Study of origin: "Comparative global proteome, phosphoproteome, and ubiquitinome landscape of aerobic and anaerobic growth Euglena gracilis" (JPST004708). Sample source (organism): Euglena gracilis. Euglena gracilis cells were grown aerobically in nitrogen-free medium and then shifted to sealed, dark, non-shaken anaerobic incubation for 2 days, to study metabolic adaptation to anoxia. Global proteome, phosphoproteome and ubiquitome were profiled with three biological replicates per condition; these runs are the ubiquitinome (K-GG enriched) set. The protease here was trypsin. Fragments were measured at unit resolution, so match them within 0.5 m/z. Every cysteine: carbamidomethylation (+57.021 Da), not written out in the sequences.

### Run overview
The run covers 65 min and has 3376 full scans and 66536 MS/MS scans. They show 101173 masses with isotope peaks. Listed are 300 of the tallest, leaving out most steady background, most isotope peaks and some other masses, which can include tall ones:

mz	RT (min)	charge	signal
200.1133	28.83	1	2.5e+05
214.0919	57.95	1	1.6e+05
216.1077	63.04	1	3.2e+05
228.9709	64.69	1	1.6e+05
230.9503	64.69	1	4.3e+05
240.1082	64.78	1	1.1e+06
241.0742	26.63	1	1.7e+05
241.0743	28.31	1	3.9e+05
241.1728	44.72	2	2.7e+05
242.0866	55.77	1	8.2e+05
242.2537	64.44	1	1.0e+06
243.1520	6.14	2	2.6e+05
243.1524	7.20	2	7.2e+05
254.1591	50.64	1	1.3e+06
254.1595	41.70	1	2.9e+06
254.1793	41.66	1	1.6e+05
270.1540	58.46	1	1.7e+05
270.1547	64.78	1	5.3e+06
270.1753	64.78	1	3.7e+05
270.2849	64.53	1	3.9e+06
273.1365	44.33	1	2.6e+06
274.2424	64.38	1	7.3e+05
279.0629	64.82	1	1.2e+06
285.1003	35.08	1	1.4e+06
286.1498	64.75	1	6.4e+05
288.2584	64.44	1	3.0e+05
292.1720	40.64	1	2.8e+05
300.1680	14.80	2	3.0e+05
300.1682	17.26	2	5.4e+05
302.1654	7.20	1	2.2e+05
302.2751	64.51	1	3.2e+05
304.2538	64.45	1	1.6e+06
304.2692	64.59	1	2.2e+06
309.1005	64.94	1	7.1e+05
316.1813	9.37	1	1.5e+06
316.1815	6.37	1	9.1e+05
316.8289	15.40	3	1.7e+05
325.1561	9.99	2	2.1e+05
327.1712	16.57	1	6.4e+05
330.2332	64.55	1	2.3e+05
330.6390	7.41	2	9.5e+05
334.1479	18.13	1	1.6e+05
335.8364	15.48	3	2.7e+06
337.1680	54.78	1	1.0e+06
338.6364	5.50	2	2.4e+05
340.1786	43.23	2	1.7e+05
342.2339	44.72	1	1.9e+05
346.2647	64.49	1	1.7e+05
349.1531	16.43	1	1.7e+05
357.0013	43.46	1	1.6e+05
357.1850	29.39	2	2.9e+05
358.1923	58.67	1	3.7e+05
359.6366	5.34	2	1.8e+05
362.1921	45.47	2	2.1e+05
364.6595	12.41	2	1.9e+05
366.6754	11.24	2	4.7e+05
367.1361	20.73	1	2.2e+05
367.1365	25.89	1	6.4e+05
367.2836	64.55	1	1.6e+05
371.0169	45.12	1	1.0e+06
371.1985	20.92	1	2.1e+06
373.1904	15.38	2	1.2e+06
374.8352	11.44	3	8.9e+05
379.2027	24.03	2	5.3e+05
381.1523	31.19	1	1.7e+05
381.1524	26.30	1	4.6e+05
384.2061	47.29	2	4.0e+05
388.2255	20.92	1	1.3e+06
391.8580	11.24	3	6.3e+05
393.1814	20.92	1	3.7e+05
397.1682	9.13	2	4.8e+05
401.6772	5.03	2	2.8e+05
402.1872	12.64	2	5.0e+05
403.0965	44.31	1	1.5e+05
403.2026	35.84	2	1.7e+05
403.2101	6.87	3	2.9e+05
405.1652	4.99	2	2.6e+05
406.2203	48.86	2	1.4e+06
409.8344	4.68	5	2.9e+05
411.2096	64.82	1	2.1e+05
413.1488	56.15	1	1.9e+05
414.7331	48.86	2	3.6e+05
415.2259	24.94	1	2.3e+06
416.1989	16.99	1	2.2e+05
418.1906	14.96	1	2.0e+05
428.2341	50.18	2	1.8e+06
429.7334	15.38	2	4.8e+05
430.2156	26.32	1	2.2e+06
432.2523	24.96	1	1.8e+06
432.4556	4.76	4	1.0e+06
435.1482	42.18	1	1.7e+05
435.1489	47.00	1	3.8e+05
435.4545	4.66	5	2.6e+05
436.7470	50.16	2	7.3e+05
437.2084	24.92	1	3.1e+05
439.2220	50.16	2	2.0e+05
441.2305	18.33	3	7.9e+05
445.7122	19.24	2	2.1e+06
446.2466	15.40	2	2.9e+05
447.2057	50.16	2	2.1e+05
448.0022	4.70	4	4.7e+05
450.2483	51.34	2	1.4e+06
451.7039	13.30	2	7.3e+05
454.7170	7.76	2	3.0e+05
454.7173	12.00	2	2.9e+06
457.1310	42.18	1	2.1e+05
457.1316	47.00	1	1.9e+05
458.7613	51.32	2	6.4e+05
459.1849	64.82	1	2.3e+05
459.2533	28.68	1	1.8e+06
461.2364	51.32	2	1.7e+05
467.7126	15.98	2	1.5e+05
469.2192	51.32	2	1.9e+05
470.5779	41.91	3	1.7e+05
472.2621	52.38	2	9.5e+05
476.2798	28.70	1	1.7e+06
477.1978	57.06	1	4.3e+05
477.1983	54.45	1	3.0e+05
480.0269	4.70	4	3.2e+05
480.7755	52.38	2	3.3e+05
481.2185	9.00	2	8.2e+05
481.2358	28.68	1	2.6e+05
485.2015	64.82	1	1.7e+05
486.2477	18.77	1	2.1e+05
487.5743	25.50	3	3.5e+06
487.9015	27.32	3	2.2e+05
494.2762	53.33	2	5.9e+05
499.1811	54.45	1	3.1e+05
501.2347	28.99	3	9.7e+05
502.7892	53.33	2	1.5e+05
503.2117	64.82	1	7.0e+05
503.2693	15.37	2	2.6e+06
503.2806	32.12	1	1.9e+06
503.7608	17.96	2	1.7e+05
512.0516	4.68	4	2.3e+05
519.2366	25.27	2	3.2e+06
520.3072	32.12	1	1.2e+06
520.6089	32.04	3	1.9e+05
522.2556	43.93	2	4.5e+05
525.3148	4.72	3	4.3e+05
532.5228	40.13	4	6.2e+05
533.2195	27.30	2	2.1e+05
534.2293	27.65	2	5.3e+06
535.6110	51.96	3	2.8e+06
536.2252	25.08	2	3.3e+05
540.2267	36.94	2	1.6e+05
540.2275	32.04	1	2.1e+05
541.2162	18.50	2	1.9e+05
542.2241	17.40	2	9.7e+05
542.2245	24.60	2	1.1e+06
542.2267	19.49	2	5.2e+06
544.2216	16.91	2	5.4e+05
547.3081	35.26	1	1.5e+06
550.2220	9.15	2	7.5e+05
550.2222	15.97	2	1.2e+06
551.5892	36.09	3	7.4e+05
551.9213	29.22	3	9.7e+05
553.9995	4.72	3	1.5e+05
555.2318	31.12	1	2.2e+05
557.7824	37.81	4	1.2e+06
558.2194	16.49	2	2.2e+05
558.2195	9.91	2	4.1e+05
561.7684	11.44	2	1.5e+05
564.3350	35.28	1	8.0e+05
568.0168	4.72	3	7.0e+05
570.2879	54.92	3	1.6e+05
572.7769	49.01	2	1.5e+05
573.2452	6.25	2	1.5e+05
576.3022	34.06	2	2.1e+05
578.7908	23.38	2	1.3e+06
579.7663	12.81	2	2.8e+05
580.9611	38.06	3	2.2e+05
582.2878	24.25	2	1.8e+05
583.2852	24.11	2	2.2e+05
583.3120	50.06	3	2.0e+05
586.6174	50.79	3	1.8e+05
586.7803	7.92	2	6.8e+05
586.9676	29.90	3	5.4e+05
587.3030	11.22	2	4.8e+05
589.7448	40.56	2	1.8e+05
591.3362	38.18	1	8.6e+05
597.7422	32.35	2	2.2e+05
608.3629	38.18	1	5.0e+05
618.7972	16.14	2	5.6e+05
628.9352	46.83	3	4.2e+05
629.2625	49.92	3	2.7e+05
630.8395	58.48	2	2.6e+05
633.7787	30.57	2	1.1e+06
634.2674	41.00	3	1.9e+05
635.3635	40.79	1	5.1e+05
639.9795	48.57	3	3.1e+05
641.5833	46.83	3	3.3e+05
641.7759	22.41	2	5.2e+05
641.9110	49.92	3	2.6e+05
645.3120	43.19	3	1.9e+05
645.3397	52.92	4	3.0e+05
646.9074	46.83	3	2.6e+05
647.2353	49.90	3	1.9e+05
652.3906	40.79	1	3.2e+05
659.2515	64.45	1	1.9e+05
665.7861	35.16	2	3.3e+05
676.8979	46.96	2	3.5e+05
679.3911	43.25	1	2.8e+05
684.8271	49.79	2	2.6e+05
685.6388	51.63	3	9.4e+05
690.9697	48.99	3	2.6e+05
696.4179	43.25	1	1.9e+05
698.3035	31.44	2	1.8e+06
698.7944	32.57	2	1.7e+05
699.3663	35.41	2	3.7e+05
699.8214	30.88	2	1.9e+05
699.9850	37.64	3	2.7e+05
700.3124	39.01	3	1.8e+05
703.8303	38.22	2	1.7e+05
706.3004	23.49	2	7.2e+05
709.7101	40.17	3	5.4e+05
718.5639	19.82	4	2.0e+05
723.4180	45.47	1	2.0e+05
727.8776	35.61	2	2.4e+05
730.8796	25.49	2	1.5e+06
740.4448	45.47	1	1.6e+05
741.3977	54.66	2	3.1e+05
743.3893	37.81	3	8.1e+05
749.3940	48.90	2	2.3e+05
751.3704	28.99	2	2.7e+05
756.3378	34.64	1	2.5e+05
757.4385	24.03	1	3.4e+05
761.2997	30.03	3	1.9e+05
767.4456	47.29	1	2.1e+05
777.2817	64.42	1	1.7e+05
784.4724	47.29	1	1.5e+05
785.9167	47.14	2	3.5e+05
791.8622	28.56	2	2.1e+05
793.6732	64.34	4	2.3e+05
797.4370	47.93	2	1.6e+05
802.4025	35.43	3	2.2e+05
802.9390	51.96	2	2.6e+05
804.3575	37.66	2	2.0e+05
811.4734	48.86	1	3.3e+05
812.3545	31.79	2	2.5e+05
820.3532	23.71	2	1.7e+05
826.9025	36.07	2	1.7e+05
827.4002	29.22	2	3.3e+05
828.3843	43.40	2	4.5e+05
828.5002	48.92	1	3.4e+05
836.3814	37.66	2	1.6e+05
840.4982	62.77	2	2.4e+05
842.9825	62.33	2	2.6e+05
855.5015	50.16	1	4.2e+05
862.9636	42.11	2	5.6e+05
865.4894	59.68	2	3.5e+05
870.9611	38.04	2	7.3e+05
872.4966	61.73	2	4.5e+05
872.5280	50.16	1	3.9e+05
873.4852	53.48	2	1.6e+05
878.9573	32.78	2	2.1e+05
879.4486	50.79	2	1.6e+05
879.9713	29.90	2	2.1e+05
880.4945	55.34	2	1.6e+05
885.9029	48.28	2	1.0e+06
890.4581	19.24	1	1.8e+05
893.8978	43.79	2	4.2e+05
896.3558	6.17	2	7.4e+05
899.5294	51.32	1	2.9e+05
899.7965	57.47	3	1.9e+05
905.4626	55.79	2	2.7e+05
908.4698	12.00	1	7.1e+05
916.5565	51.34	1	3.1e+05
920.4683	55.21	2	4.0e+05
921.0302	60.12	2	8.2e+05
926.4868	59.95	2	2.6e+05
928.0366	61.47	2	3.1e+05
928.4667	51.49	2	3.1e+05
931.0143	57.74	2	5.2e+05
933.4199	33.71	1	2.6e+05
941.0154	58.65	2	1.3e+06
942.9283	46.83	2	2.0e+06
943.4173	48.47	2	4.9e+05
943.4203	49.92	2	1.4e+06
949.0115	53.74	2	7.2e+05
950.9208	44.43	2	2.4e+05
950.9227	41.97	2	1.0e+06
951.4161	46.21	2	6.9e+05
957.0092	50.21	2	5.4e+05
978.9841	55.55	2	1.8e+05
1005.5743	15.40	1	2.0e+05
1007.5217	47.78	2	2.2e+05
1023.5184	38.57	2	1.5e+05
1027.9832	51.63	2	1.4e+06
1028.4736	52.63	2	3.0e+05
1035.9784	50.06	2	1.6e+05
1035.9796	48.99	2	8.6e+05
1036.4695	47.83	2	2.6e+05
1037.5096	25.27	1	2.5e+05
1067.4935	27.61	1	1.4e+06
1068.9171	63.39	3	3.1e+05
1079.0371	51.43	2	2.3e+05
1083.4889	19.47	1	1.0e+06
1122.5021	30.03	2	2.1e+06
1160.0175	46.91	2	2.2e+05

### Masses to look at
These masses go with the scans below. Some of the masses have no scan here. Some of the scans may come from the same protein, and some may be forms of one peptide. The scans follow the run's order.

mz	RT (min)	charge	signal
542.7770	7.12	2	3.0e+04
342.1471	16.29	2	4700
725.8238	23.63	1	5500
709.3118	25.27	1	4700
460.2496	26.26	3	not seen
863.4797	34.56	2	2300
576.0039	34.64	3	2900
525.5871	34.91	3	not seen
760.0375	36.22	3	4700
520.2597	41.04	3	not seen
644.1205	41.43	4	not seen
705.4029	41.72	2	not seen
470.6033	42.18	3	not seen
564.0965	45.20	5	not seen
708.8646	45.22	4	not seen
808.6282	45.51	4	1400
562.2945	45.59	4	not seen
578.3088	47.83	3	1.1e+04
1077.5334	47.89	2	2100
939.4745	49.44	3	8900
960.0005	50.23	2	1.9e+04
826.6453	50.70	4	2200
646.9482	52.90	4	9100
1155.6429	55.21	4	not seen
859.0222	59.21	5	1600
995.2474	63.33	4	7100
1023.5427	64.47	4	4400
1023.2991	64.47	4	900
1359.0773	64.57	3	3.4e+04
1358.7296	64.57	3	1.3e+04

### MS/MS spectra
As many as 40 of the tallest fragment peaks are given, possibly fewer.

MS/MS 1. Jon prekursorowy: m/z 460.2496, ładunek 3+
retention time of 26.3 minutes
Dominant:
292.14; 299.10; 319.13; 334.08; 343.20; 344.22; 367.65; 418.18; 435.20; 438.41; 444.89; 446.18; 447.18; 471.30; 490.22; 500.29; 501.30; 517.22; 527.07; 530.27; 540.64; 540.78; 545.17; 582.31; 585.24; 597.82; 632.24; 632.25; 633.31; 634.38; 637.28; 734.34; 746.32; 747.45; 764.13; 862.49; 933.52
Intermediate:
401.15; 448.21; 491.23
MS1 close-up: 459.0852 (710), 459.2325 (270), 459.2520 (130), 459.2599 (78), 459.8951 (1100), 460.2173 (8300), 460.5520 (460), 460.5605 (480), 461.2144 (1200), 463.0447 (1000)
Best match: PSNFADLYKPVK
Confidence in the match: near certain
Not ruled out: none
Fragment annotation: 632.24 -> b6 | 634.38 -> y5 | 471.30 -> y4 | 446.18 -> b4 | 343.20 -> y3 | 862.49 -> y7 | 517.22 -> b5 | 540.78 -> y9 2+ | 418.18 -> a4 | 299.10 -> b3 | 747.45 -> y6 | 933.52 -> y8 | 597.82 -> y10 2+

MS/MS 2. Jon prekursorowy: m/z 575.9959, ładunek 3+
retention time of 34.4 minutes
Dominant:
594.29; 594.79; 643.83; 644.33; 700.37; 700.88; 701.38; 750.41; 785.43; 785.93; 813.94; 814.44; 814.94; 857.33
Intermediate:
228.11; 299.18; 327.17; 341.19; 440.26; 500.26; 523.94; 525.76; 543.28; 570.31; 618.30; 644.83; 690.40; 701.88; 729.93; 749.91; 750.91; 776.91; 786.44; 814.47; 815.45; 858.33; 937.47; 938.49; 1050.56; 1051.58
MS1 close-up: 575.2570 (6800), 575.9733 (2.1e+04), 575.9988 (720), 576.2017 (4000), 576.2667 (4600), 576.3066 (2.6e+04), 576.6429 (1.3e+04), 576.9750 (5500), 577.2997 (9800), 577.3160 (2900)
Best match: VGAVLVHLYRPWSTK
Confidence in the match: near certain
Not ruled out: none
Fragment annotation: 813.94 -> y14 2+ | 700.88 -> y11 2+ | 594.29 -> y9 2+ | 785.93 -> y13 2+ | 750.41 -> y12 2+ | 643.83 -> y10 2+ | 228.11 -> b3 | 618.30 -> y5 | 525.76 -> y8 2+ | 937.47 -> y7 | 440.26 -> b5 | 1050.56 -> y8 | 327.17 -> b4 | 299.18 -> a4 | 1051.58 -> y8 13C | 523.94 -> y13 3+ | 500.26 -> y12 3+ | 938.49 -> y7 13C | 570.31 -> precursor-H2O 3+ | 543.28 -> y14 3+

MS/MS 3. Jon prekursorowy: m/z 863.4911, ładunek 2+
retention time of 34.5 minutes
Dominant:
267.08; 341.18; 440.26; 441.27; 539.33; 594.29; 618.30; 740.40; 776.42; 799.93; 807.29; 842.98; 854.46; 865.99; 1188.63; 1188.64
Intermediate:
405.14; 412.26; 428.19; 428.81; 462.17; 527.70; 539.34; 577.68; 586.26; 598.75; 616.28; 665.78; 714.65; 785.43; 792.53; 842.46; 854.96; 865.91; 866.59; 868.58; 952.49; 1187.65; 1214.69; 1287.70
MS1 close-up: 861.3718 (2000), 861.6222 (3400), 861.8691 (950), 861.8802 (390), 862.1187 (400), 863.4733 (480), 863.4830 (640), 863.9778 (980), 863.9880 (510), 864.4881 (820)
The same neutral mass as scan 2, in a different charge state and at about the same time. The peaks in common include that scan's b5, y5 and y13 2+.
Best match: VGAVLVHLYRPWSTK
Confidence in the match: very likely
Not ruled out: none
Fragment annotation: 854.46 -> precursor-H2O 2+ | 740.40 -> b13 2+ | 539.33 -> b6 | 618.30 -> y5 | 440.26 -> b5 | 1188.64 -> b11-NH3 | 594.29 -> y9 2+ or b11-H2O 2+ | 1187.65 -> y9 | 412.26 -> a5 | 952.49 -> b9 | 785.43 -> y13 2+

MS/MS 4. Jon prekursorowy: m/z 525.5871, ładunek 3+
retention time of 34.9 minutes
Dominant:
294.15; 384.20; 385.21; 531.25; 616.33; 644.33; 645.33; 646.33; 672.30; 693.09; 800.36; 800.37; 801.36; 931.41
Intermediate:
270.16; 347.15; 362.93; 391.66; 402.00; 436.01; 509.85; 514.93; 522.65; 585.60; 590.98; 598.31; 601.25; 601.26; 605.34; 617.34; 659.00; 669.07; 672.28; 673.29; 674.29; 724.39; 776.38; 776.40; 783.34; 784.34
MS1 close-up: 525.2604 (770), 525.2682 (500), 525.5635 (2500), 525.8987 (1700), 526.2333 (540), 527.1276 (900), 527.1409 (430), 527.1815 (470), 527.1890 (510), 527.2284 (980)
Best match: RINM[+15.9949]LMQACFFK
Confidence in the match: near certain
Not ruled out: none
Fragment annotation: 644.33 -> b5 | 800.36 -> y6 | 672.30 -> y5 | 531.25 -> b4 | 931.41 -> y7 | 384.20 -> b3 | 645.33 -> b5 13C | 294.15 -> y2 | 616.33 -> a5 | 783.34 -> y6-NH3 | 522.65 -> y8 2+ | 270.16 -> b2 | 601.25 -> y4 | 673.29 -> y5 13C

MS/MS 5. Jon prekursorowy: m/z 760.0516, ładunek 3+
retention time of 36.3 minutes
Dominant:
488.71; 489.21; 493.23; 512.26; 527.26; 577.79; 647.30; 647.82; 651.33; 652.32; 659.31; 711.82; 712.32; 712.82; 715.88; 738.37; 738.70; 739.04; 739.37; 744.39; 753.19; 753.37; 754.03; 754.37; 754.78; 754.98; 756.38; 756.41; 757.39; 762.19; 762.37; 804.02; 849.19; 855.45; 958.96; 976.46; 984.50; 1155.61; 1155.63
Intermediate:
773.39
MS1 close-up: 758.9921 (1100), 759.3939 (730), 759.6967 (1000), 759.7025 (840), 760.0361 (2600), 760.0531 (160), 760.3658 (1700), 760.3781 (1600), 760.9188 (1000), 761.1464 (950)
Best match: NGRLAM[+15.9949]NGM[+15.9949]FGLEVQSHVTGK
Confidence in the match: very likely
Not ruled out: none
Fragment annotation: 754.37 -> precursor-H2O 3+ | 756.38 -> y7 | 651.33 -> y12 2+ or y18 3+ | 984.50 -> y9 | 855.45 -> y8 | 659.31 -> b6 | 577.79 -> y11 2+ | 762.19 -> b14 2+ | 712.32 -> b13 2+ | 976.46 -> y18 2+ | 489.21 -> b9 2+ | 647.82 -> b12 2+ | 512.26 -> b5 | 744.39 -> y14-H2O 2+ | 773.39 -> b7

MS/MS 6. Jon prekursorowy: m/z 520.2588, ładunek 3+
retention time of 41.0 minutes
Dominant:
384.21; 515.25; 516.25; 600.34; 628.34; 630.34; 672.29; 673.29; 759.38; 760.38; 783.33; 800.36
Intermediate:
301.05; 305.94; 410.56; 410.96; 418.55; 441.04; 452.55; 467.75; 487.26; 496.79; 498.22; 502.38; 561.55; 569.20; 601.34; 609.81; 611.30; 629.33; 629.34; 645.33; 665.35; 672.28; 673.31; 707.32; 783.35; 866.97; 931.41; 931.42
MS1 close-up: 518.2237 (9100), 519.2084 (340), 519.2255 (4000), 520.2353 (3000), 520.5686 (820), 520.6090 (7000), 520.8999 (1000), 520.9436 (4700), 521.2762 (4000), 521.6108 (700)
Compared with scan 4, the neutral mass is about 15.98 Da lighter. Shared peaks include scan 4's b3, y5, y6 and y7. Shifted by that mass: scan 4's b4 to 515.25, b5 to 628.34.
Best match: RINMLMQACFFK
Confidence in the match: near certain
Not ruled out: none
Fragment annotation: 628.34 -> b5 | 515.25 -> b4 | 800.36 -> y6 | 783.33 -> y6-NH3 | 600.34 -> a5 | 384.21 -> b3 | 672.29 -> y5 | 759.38 -> b6 | 931.41 -> y7 | 487.26 -> a4 | 611.30 -> b5-NH3 | 629.33 -> b5 13C | 645.33 -> y10 2+ | 498.22 -> b4-NH3 | 707.32 -> b11 2+

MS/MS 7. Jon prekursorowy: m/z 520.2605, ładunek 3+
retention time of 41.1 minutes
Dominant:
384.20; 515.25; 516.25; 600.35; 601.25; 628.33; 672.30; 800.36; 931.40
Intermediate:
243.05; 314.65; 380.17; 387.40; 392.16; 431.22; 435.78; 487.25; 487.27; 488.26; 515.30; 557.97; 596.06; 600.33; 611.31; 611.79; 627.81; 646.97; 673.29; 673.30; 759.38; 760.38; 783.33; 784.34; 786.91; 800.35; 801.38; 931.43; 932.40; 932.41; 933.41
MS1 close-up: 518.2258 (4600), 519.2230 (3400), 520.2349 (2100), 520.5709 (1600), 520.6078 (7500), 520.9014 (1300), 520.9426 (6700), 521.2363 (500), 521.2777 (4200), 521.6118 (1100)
Same precursor as scan 6 and at about the same time. Shared peaks include scan 6's b3, b4, b5, b6, y5, y6 and y7.
Best match: RINMLMQACFFK
Confidence in the match: near certain
Not ruled out: none
Fragment annotation: 628.33 -> b5 | 515.25 -> b4 | 601.25 -> y4 | 672.30 -> y5 | 600.35 -> a5 | 800.36 -> y6 | 931.40 -> y7 | 384.20 -> b3 | 759.38 -> b6 | 487.25 -> a4 | 801.38 -> y6 13C | 783.33 -> y6-NH3 | 611.31 -> b5-NH3 | 380.17 -> b6 2+ | 673.29 -> y5 13C | 314.65 -> b5 2+

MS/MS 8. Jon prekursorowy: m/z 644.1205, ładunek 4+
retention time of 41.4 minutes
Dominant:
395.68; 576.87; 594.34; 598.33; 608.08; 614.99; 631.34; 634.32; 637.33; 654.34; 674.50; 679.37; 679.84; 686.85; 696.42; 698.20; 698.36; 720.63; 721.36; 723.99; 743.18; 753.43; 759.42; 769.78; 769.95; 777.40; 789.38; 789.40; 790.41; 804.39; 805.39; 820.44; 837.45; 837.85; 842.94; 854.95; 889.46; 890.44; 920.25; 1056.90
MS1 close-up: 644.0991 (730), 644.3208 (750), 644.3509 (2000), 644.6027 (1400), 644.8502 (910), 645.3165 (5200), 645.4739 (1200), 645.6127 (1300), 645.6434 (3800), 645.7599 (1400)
Best match: ANLGKLVGLKTATSLAFVDIKNGDK
Confidence in the match: very likely
Not ruled out: none
Fragment annotation: 789.40 -> y7 | 696.42 -> b7 | 753.43 -> b8 | 674.50 -> y6 | 854.95 -> y16 2+ | 654.34 -> y12 2+ | 634.32 -> b13 2+ or b19 3+ | 769.95 -> b16 2+

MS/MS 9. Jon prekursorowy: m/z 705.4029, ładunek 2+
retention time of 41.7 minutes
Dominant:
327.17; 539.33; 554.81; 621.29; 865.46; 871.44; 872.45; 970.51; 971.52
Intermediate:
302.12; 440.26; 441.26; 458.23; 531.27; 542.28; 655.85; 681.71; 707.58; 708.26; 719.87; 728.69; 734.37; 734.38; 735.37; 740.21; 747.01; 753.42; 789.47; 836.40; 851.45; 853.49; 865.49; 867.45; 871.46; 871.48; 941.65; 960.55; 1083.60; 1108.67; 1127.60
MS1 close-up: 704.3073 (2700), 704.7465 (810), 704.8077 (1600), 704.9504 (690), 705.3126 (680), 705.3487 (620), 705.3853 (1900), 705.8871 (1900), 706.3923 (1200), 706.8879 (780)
Against scan 2, the neutral mass is about 316.17 Da lighter. The peaks in common include scan 2's b4 and b5. Shifted by that mass, divided by the ion's charge: that scan's y5 to 302.12 (y2 here), y7 to 621.29 (y4 here), y8 to 734.37 (y5 here), y14 2+ to 655.85 (y11 2+ here).
Best match: VGAVLVHLYRPW
Confidence in the match: near certain
Not ruled out: none
Fragment annotation: 871.44 -> y6 | 621.29 -> y4 | 970.51 -> y7 | 539.33 -> b6 | 554.81 -> b10 2+ | 971.52 -> y7 13C | 327.17 -> b4 | 1083.60 -> y8 | 302.12 -> y2 | 1108.67 -> b10 | 440.26 -> b5 | 655.85 -> y11 2+ | 734.37 -> y5 | 458.23 -> y3 | 789.47 -> b8 | 542.28 -> y8 2+

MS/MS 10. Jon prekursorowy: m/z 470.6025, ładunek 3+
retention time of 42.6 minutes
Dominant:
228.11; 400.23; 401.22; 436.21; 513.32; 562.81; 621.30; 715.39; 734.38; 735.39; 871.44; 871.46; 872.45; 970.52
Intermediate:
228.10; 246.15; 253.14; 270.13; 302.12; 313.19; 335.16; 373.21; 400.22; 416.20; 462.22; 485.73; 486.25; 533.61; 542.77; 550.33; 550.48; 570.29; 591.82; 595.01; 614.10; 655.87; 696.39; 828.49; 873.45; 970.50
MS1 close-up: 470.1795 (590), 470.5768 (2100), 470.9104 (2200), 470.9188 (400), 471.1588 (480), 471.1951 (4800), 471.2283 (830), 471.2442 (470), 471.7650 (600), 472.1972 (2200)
Same neutral mass as scan 9, in a different charge state. Recurring here: that scan's y2, y4, y5, y6, y7, y8 2+ and y11 2+.
Best match: VGAVLVHLYRPW
Confidence in the match: near certain
Not ruled out: none
Fragment annotation: 734.38 -> y5 | 871.44 -> y6 | 735.39 -> y5 13C | 621.30 -> y4 | 436.21 -> y6 2+ | 970.52 -> y7 | 228.11 -> b3 | 542.77 -> y8 2+ | 302.12 -> y2 | 486.25 -> y7 2+ | 270.13 -> b6 2+ | 591.82 -> y9 2+ | 655.87 -> y11 2+

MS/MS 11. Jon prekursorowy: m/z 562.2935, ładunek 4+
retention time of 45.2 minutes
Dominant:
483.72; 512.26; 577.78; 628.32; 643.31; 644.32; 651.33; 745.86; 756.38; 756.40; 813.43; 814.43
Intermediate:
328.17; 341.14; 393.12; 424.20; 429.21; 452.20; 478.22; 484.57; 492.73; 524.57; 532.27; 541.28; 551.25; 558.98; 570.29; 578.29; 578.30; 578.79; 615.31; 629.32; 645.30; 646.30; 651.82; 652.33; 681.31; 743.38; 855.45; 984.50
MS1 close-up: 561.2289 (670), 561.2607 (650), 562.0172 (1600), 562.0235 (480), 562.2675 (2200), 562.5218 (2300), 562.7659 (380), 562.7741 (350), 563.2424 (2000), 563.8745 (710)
Best match: NGRLAMIGMFGLEVQSHVTGK isolated at M+1
Confidence in the match: likely
Not ruled out: NGRLAMNGMFGLEVQSHVTGK (long shot)
Fragment annotation (best match): 643.31 -> b6 | 813.43 -> b8 | 651.33 -> y12 2+ | 577.78 -> y11 2+ | 512.26 -> b5 | 628.32 -> y6 | 814.43 -> b8 13C | 745.86 -> y14 2+ or b14 2+ | 644.32 -> b6 13C | 756.38 -> y7 or b7 | 984.50 -> y9 | 855.45 -> y8 | 629.32 -> y6 13C | 492.73 -> y9 2+ | 424.20 -> b4-NH3 | 328.17 -> b3 | 541.28 -> y5

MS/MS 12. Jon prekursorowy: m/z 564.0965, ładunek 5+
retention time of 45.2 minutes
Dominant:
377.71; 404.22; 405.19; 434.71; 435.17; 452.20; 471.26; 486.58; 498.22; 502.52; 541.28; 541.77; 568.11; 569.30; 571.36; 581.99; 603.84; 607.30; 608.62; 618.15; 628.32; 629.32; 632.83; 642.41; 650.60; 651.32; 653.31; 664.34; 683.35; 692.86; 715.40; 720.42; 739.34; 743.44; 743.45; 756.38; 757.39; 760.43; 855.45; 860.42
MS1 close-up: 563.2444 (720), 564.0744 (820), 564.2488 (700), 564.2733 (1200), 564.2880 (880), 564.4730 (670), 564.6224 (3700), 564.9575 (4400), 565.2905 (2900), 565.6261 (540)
Best match: EAEIKNGRLAMNGMFGLEVQSHVTGK
Confidence in the match: very likely
Not ruled out: none
Fragment annotation: 628.32 -> y6 | 664.34 -> b12 2+ | 571.36 -> b5 | 855.45 -> y8 | 629.32 -> y6 13C | 756.38 -> y7 | 541.77 -> b10 2+ | 541.28 -> y5 | 692.86 -> b13 2+ | 607.30 -> b11 2+ | 651.32 -> y12 2+ | 757.39 -> y7 13C | 860.42 -> b16 2+ | 404.22 -> y4

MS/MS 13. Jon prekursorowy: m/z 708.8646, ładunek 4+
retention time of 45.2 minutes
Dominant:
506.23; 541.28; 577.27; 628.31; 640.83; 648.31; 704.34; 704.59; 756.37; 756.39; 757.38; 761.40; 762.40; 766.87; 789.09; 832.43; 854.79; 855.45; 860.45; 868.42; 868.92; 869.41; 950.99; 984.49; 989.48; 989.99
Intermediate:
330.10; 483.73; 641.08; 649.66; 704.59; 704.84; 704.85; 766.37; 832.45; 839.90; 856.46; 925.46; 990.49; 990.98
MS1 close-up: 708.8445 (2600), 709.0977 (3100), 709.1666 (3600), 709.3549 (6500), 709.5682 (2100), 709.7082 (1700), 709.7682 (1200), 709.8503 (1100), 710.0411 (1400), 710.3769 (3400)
Against scan 12, this peptide measures about 15.98 Da heavier. Shared peaks include scan 12's y5, y6, y7 and y8. Moved by the same mass, divided by the ion's charge: scan 12's b16 2+ to 868.42.
Best match: EAEIKNGRLAM[+15.9949]NGMFGLEVQSHVTGK
Confidence in the match: toss-up
Not ruled out: EAEIKNGRLAMNGM[+15.9949]FGLEVQSHVTGK (long shot)
Fragment annotation (best match): 855.45 -> y8 | 868.42 -> b16 2+ | 756.37 -> y7 | 989.48 -> b18 2+ | 704.34 -> precursor-H2O 4+ | 541.28 -> y5 | 766.87 -> b14 2+ | 984.49 -> y9 | 628.31 -> y6 | 506.23 -> b9 2+ | 925.46 -> b17 2+ | 330.10 -> b3 | 839.90 -> b15 2+ | 856.46 -> y8 13C

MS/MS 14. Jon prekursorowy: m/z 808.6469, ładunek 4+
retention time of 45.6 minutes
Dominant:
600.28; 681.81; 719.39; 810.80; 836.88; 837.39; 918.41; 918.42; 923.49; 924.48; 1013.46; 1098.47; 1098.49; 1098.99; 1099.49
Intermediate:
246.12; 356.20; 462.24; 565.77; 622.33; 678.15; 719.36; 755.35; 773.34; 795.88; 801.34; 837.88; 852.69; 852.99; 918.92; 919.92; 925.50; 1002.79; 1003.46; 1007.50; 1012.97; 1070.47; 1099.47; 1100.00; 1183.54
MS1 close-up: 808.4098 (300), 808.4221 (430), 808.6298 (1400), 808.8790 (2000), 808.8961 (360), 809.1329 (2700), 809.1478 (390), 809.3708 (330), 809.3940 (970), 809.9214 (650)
Best match: NLKYTVFGLGDSTYYFYCHTAKQIDAR
Confidence in the match: near certain
Not ruled out: none
Fragment annotation: 1098.99 -> y18 2+ | 836.88 -> y13 2+ | 923.49 -> b8 | 918.42 -> y14 2+ | 719.39 -> b6 | 924.48 -> b8 13C | 681.81 -> y11 2+ | 600.28 -> y10 2+ | 755.35 -> y12 2+ | 1183.54 -> y20 2+ | 801.34 -> y7 | 1012.97 -> y16 2+ | 1070.47 -> y17 2+ | 852.99 -> b15-H2O 2+ | 1003.46 -> y16-H2O 2+ | 356.20 -> b3 | 246.12 -> y2 | 462.24 -> b8 2+

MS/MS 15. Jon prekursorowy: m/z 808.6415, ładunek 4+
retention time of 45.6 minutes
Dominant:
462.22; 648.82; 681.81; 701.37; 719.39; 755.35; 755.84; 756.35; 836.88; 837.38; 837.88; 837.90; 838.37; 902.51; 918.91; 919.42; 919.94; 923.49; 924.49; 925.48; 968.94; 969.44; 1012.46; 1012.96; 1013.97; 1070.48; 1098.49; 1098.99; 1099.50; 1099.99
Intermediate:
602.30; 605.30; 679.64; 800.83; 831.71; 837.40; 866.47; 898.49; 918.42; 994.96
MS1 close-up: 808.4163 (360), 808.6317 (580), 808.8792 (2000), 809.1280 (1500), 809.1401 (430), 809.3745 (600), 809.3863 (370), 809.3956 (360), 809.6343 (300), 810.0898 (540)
The same precursor as scan 14 and at about the same time. The peaks in common include scan 14's b8, b8 2+, y11 2+, y12 2+, y13 2+, y14 2+, y16 2+ and y17 2+.
Best match: NLKYTVFGLGDSTYYFYCHTAKQIDAR
Confidence in the match: near certain
Not ruled out: none
Fragment annotation: 1098.49 -> y18 2+ | 923.49 -> b8 | 836.88 -> y13 2+ | 924.49 -> b8 13C | 755.35 -> y12 2+ | 719.39 -> b6 | 969.44 -> y15 2+ | 918.91 -> y14 2+ | 1012.96 -> y16 2+ | 462.22 -> b8 2+ | 1070.48 -> y17 2+ | 902.51 -> y8 | 648.82 -> b12 2+ | 681.81 -> y11 2+ | 701.37 -> b6-H2O | 866.47 -> b7 | 605.30 -> b11 2+ | 602.30 -> y5

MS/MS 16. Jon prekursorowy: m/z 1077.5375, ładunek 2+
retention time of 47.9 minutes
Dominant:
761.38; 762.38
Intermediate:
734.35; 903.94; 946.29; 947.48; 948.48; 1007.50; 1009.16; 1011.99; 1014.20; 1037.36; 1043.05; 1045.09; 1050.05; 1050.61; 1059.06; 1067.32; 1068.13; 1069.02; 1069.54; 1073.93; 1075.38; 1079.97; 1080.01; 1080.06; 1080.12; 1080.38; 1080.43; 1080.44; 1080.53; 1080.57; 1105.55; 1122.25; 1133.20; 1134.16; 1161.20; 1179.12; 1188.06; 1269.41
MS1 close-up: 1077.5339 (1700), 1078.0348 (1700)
Best match: FTVGITDDVTGTSVPFVNER
Confidence in the match: very likely
Not ruled out: none
Fragment annotation: 761.38 -> y6 | 762.38 -> y6 13C | 947.48 -> y8 | 903.94 -> y17 2+ | 1105.55 -> y10 | 734.35 -> b7

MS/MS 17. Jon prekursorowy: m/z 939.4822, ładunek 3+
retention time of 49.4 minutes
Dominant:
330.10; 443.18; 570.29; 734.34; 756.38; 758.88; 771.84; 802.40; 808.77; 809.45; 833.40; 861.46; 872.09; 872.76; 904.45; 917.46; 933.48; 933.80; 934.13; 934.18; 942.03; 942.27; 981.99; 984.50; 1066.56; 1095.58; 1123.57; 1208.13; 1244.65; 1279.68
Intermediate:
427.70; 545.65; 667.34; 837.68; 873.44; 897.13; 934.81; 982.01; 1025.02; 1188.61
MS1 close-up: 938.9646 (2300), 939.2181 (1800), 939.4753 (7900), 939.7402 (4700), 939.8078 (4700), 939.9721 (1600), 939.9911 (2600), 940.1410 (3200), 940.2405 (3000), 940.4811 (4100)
Against scan 5, the neutral mass is about 538.29 Da heavier. Recurring here: scan 5's y7 and y9. Moved by the same mass, divided by the ion's charge: scan 5's b12 2+ to 917.46 (b17 2+ here).
Best match: EAEIKNGRLAMNGMFGLEVQSHVTGK
Confidence in the match: very likely
Not ruled out: none
Fragment annotation: 933.48 -> precursor-H2O 3+ | 330.10 -> b3 | 1066.56 -> y20 2+ | 756.38 -> y7 | 917.46 -> b17 2+ | 872.09 -> b24 3+ | 1123.57 -> y21 2+ | 443.18 -> b4 | 1244.65 -> y23 2+ | 984.50 -> y9 | 802.40 -> y15 2+ | 667.34 -> b6-H2O

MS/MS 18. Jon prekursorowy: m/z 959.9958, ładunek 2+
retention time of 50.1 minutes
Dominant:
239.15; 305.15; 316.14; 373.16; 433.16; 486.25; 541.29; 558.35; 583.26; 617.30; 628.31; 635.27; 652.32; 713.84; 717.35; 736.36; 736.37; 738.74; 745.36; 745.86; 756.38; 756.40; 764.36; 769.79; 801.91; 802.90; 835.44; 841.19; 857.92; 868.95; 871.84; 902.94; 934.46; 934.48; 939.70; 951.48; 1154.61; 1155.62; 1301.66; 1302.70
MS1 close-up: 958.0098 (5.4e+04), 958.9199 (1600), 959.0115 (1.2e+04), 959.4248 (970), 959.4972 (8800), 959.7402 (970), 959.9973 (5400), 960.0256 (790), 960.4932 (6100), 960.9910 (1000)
Best match: LAMIGMFGLEVQSHVTGK isolated at M+1
Confidence in the match: very likely
Not ruled out: none
Fragment annotation: 305.15 -> y3 | 1154.61 -> y11 | 316.14 -> b3 | 1155.62 -> y11 13C | 934.46 -> b9 | 541.29 -> y5 | 745.36 -> y14 2+ | 486.25 -> b5 | 717.35 -> y13 2+ | 756.38 -> y7 | 764.36 -> b7 | 801.91 -> y15 2+ | 736.36 -> a7 or y14-H2O 2+ | 617.30 -> b6 | 1301.66 -> y12 | 902.94 -> y17 2+ | 857.92 -> b16 2+ | 951.48 -> precursor-NH3 2+ | 628.31 -> y6

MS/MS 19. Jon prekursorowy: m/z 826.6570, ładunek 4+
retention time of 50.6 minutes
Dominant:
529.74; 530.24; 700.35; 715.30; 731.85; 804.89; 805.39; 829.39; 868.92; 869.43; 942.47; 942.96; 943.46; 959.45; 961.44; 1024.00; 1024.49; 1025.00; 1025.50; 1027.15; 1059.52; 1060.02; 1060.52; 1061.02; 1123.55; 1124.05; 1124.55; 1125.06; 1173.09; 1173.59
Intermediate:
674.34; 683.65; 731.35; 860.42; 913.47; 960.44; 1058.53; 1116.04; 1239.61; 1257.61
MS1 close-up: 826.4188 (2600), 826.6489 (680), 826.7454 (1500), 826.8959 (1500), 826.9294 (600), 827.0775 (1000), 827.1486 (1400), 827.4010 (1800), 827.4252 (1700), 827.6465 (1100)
Best match: IIGDNSDLMVQAYFQFDAFKSGGVTSSHLR
Confidence in the match: very likely
Not ruled out: none
Fragment annotation: 942.47 -> y17 2+ | 1059.52 -> y19 2+ | 1024.00 -> y18 2+ | 959.45 -> b9 | 1124.05 -> y20 2+ | 804.89 -> y15 2+ | 868.92 -> y16 2+ | 715.30 -> b7 | 700.35 -> y6 | 1173.09 -> y21 2+ | 731.35 -> y14 2+ | 960.44 -> b9 13C | 1239.61 -> b12-H2O | 1058.53 -> b10 | 1257.61 -> b12 | 913.47 -> y9 | 860.42 -> y16-NH3 2+ or y16-H2O 2+

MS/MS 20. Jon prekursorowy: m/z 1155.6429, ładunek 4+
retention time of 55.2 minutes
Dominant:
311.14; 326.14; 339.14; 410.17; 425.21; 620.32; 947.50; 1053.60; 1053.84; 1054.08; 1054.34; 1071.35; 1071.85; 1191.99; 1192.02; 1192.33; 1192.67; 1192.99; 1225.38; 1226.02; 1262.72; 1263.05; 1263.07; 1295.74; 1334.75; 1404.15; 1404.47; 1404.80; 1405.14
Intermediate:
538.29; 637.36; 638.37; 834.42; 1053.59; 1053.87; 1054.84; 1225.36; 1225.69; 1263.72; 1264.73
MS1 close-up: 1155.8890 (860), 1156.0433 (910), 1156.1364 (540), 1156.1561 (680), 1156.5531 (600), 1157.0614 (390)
Best match: unidentified

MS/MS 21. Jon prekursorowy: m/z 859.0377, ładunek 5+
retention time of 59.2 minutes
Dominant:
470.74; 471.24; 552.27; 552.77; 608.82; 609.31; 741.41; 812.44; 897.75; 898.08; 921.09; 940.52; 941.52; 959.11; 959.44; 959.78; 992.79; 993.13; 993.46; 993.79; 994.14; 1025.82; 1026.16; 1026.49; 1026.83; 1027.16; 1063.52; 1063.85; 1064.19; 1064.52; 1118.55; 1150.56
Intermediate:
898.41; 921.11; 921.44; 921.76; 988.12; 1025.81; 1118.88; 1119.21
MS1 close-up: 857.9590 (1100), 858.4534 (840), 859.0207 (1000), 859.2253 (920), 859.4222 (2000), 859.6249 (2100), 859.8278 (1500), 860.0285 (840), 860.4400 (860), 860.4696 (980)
Best match: FGPKPITAQYLVTNADYIACHFQEYVKRFDMLDAIR
Confidence in the match: very likely
Not ruled out: none
Fragment annotation: 993.13 -> y24 3+ | 1026.16 -> y25 3+ | 552.27 -> b10 2+ | 940.52 -> b9 | 608.82 -> b11 2+ | 470.74 -> b9 2+ | 959.44 -> y23 3+ | 897.75 -> y21 3+ | 1150.56 -> y18 2+ | 741.41 -> b7 | 812.44 -> b8 | 1063.85 -> y26 3+ | 1118.55 -> y9-H2O | 921.11 -> y22 3+ | 988.12 -> b18-H2O 2+

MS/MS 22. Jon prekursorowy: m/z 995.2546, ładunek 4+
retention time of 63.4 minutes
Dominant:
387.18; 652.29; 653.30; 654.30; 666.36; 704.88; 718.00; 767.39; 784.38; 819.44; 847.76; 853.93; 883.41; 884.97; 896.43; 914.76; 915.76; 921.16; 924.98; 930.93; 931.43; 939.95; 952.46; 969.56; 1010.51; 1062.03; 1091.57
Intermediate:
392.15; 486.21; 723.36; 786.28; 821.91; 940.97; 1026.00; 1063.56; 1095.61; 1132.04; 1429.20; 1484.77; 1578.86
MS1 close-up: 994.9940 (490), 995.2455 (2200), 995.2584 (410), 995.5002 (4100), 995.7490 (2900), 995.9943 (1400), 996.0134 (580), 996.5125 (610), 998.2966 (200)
Best match: EMQSEAGAAGALHGALAAGAIATTFTASQGLLLMIPNMYK isolated at M+1
Confidence in the match: long shot
Not ruled out: EMQ[+0.9840]SEAGAAGALHGALAAGAIATTFTASQGLLLMIPNMYK (long shot)
Fragment annotation (best match): 652.29 -> y5 | 896.43 -> y7 | 883.41 -> b20 2+ | 847.76 -> b19 2+ | 653.30 -> y5 13C | 939.95 -> b21 2+ | 930.93 -> b21-NH3 2+ or b21-H2O 2+ | 1026.00 -> b23 2+ | 1578.86 -> y14 | 786.28 -> b8-H2O | 1484.77 -> b32 2+

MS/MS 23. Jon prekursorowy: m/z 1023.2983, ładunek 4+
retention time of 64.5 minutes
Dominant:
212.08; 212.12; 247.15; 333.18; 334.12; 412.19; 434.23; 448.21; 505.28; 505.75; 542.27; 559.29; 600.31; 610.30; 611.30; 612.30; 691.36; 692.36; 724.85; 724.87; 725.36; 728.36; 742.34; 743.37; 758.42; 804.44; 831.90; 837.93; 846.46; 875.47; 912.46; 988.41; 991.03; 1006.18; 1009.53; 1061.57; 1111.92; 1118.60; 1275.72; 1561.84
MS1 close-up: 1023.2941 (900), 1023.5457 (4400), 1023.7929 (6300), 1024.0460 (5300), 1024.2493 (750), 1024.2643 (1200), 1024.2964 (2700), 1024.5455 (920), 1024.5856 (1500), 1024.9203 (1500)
Best match: LNGEGTGLPLGINDPILFWVM[+15.9949]LTVFTTIWALWATSVK
Confidence in the match: very likely
Not ruled out: none
Fragment annotation: 434.23 -> y4 | 691.36 -> y6 | 742.34 -> b8 | 875.47 -> y8 | 1061.57 -> y9 | 1009.53 -> b11 | 1561.84 -> b16 | 692.36 -> y6 13C | 804.44 -> y7 | 1275.72 -> y11 | 1118.60 -> b21-H2O 2+ | 333.18 -> y3 | 505.28 -> y5

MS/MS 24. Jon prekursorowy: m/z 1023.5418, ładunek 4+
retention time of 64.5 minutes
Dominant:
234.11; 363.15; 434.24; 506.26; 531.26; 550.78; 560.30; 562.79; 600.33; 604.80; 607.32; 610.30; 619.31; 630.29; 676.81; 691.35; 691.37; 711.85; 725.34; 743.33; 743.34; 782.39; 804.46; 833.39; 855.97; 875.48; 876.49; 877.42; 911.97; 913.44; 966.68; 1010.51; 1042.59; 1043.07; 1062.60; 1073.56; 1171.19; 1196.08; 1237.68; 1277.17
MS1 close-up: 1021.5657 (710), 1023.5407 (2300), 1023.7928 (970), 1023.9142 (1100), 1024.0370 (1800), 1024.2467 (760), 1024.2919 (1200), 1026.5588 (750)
Relative to scan 23, this peptide measures about 0.97 Da heavier. The peaks in common include scan 23's y4, y6, y7 and y8.
Best match: LN[+0.9840]GEGTGLPLGINDPILFWVM[+15.9949]LTVFTTIWALWATSVK
Confidence in the match: likely
Not ruled out: none
Fragment annotation: 875.48 -> y8 | 434.24 -> y4 | 804.46 -> y7 | 911.97 -> b18 2+ | 743.33 -> b8 | 630.29 -> b7 | 691.35 -> y6 | 876.49 -> y8 13C | 531.26 -> y9 2+ | 725.34 -> b8-H2O | 1237.68 -> b13 | 1010.51 -> b11

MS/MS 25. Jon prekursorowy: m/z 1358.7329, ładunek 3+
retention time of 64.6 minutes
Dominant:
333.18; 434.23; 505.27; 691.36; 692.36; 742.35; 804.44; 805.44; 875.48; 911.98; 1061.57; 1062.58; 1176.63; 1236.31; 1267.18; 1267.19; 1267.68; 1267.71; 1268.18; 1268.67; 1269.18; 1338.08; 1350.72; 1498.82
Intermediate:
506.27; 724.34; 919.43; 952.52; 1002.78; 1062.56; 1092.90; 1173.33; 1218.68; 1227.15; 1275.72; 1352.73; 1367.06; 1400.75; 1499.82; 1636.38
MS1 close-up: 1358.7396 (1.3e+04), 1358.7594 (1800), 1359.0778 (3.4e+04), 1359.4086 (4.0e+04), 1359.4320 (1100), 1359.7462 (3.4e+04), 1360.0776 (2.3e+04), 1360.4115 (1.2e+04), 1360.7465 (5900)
Against scan 23, this peptide measures about 15.99 Da lighter. Recurring here: scan 23's y3, y4, y5, y6, y7, y8, y9 and y11.
Best match: LNGEGTGLPLGINDPILFWVMLTVFTTIWALWATSVK
Confidence in the match: very likely
Not ruled out: none
Fragment annotation: 691.36 -> y6 | 742.35 -> b8 | 505.27 -> y5 | 875.48 -> y8 | 434.23 -> y4 | 1061.57 -> y9 | 1267.18 -> b24-H2O 2+ | 333.18 -> y3 | 804.44 -> y7 | 805.44 -> y7 13C | 911.98 -> b18 2+ | 1227.15 -> b23 2+ | 1275.72 -> y11 | 1352.73 -> precursor-H2O 3+ | 724.34 -> b8-H2O | 952.52 -> b10 | 1062.56 -> y9 13C | 1218.68 -> b13-H2O | 506.27 -> y5 13C

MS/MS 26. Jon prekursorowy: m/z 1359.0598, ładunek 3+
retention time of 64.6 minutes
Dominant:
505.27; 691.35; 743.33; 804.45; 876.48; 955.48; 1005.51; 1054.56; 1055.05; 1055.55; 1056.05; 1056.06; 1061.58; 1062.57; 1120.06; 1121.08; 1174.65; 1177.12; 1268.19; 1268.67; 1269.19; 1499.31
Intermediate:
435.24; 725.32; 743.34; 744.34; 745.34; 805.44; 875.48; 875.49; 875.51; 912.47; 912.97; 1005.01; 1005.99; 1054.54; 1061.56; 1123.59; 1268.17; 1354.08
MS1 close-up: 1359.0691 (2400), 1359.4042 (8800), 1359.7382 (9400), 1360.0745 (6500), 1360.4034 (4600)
Compared with scan 25, this peptide measures about 0.98 Da heavier. Shared peaks include scan 25's b18 2+, y5, y6, y7, y8 and y9.
Best match: LN[+0.9840]GEGTGLPLGINDPILFWVMLTVFTTIWALWATSVK
Confidence in the match: toss-up
Not ruled out: none
Fragment annotation: 691.35 -> y6 | 804.45 -> y7 | 505.27 -> y5 | 743.33 -> b8 | 1055.05 -> b20 2+ | 1061.58 -> y9 | 1174.65 -> y10 | 1005.51 -> b19 2+ | 1120.06 -> b21 2+ | 1123.59 -> b12 | 912.47 -> b18 2+ | 725.32 -> b8-H2O | 875.49 -> y8 | 1268.17 -> b24-H2O 2+ or b24-NH3 2+ | 805.44 -> y7 13C

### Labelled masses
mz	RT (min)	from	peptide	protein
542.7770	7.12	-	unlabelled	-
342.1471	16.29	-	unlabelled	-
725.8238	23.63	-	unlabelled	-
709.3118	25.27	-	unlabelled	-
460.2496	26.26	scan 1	PSNFADLYKPVK	Porin-like protein (Q9FPM7)
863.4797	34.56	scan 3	VGAVLVHLYRPWSTK	PNO
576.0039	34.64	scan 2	VGAVLVHLYRPWSTK	PNO
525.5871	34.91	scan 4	RINM[+15.9949]LMQACFFK	PNO
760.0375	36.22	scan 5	NGRLAM[+15.9949]NGM[+15.9949]FGLEVQSHVTGK	Light-harvesting complex I LH38 proteins (P08976)
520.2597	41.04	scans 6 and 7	RINMLMQACFFK	PNO
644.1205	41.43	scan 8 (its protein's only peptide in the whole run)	ANLGKLVGLKTATSLAFVDIKNGDK	60S ribosomal protein L7a (Q4VH13) (rests on one peptide)
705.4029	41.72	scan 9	VGAVLVHLYRPW	PNO
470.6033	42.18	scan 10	VGAVLVHLYRPW	PNO
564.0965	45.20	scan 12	EAEIKNGRLAMNGMFGLEVQSHVTGK	Light-harvesting complex I LH38 proteins (P08976)
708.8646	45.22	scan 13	EAEIKNGRLAM[+15.9949]NGMFGLEVQSHVTGK (site uncertain)	Light-harvesting complex I LH38 proteins (P08976)
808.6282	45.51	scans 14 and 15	NLKYTVFGLGDSTYYFYCHTAKQIDAR	PNO
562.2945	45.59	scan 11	NGRLAMIGMFGLEVQSHVTGK isolated at M+1 (uncertain)	Chloroplast light-harvesting complex I protein Lhca1 (A4QPI5), if the peptide is right
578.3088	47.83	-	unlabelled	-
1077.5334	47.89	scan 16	FTVGITDDVTGTSVPFVNER	PNO
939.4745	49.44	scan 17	EAEIKNGRLAMNGMFGLEVQSHVTGK	Light-harvesting complex I LH38 proteins (P08976)
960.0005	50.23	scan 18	LAMIGMFGLEVQSHVTGK isolated at M+1	Chloroplast light-harvesting complex I protein Lhca1 (A4QPI5)
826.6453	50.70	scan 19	IIGDNSDLMVQAYFQFDAFKSGGVTSSHLR	PNO
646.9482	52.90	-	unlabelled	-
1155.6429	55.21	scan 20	unlabelled	-
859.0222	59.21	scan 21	FGPKPITAQYLVTNADYIACHFQEYVKRFDMLDAIR	PNO
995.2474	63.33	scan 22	EMQSEAGAAGALHGALAAGAIATTFTASQGLLLMIPNMYK isolated at M+1 (only a guess)	PNO, if the peptide is right
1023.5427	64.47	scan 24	LN[+0.9840]GEGTGLPLGINDPILFWVM[+15.9949]LTVFTTIWALWATSVK (uncertain)	psbW, if the peptide is right
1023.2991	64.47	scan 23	LNGEGTGLPLGINDPILFWVM[+15.9949]LTVFTTIWALWATSVK	psbW
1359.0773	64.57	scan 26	LN[+0.9840]GEGTGLPLGINDPILFWVMLTVFTTIWALWATSVK (uncertain)	psbW, if the peptide is right
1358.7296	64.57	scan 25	LNGEGTGLPLGINDPILFWVMLTVFTTIWALWATSVK	psbW

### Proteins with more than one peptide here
- Scans 2, 3, 4, 6, 7, 9, 10, 14, 15, 16, 19 and 21: 7 peptides of Pyruvate dehydrogenase [NADP(+)], mitochondrial (PNO, Q94IN5, Euglena gracilis). These scans cover residues 361-375, 456-475, 506-571, 623-634 and 1330-1356 of its 1803 residues. Scan 22 may belong here too.
- Scans 5, 12, 13 and 17: 2 peptides of Light-harvesting complex I LH38 proteins (P08976, Euglena gracilis). These scans cover residues 497-522 of its 530 residues.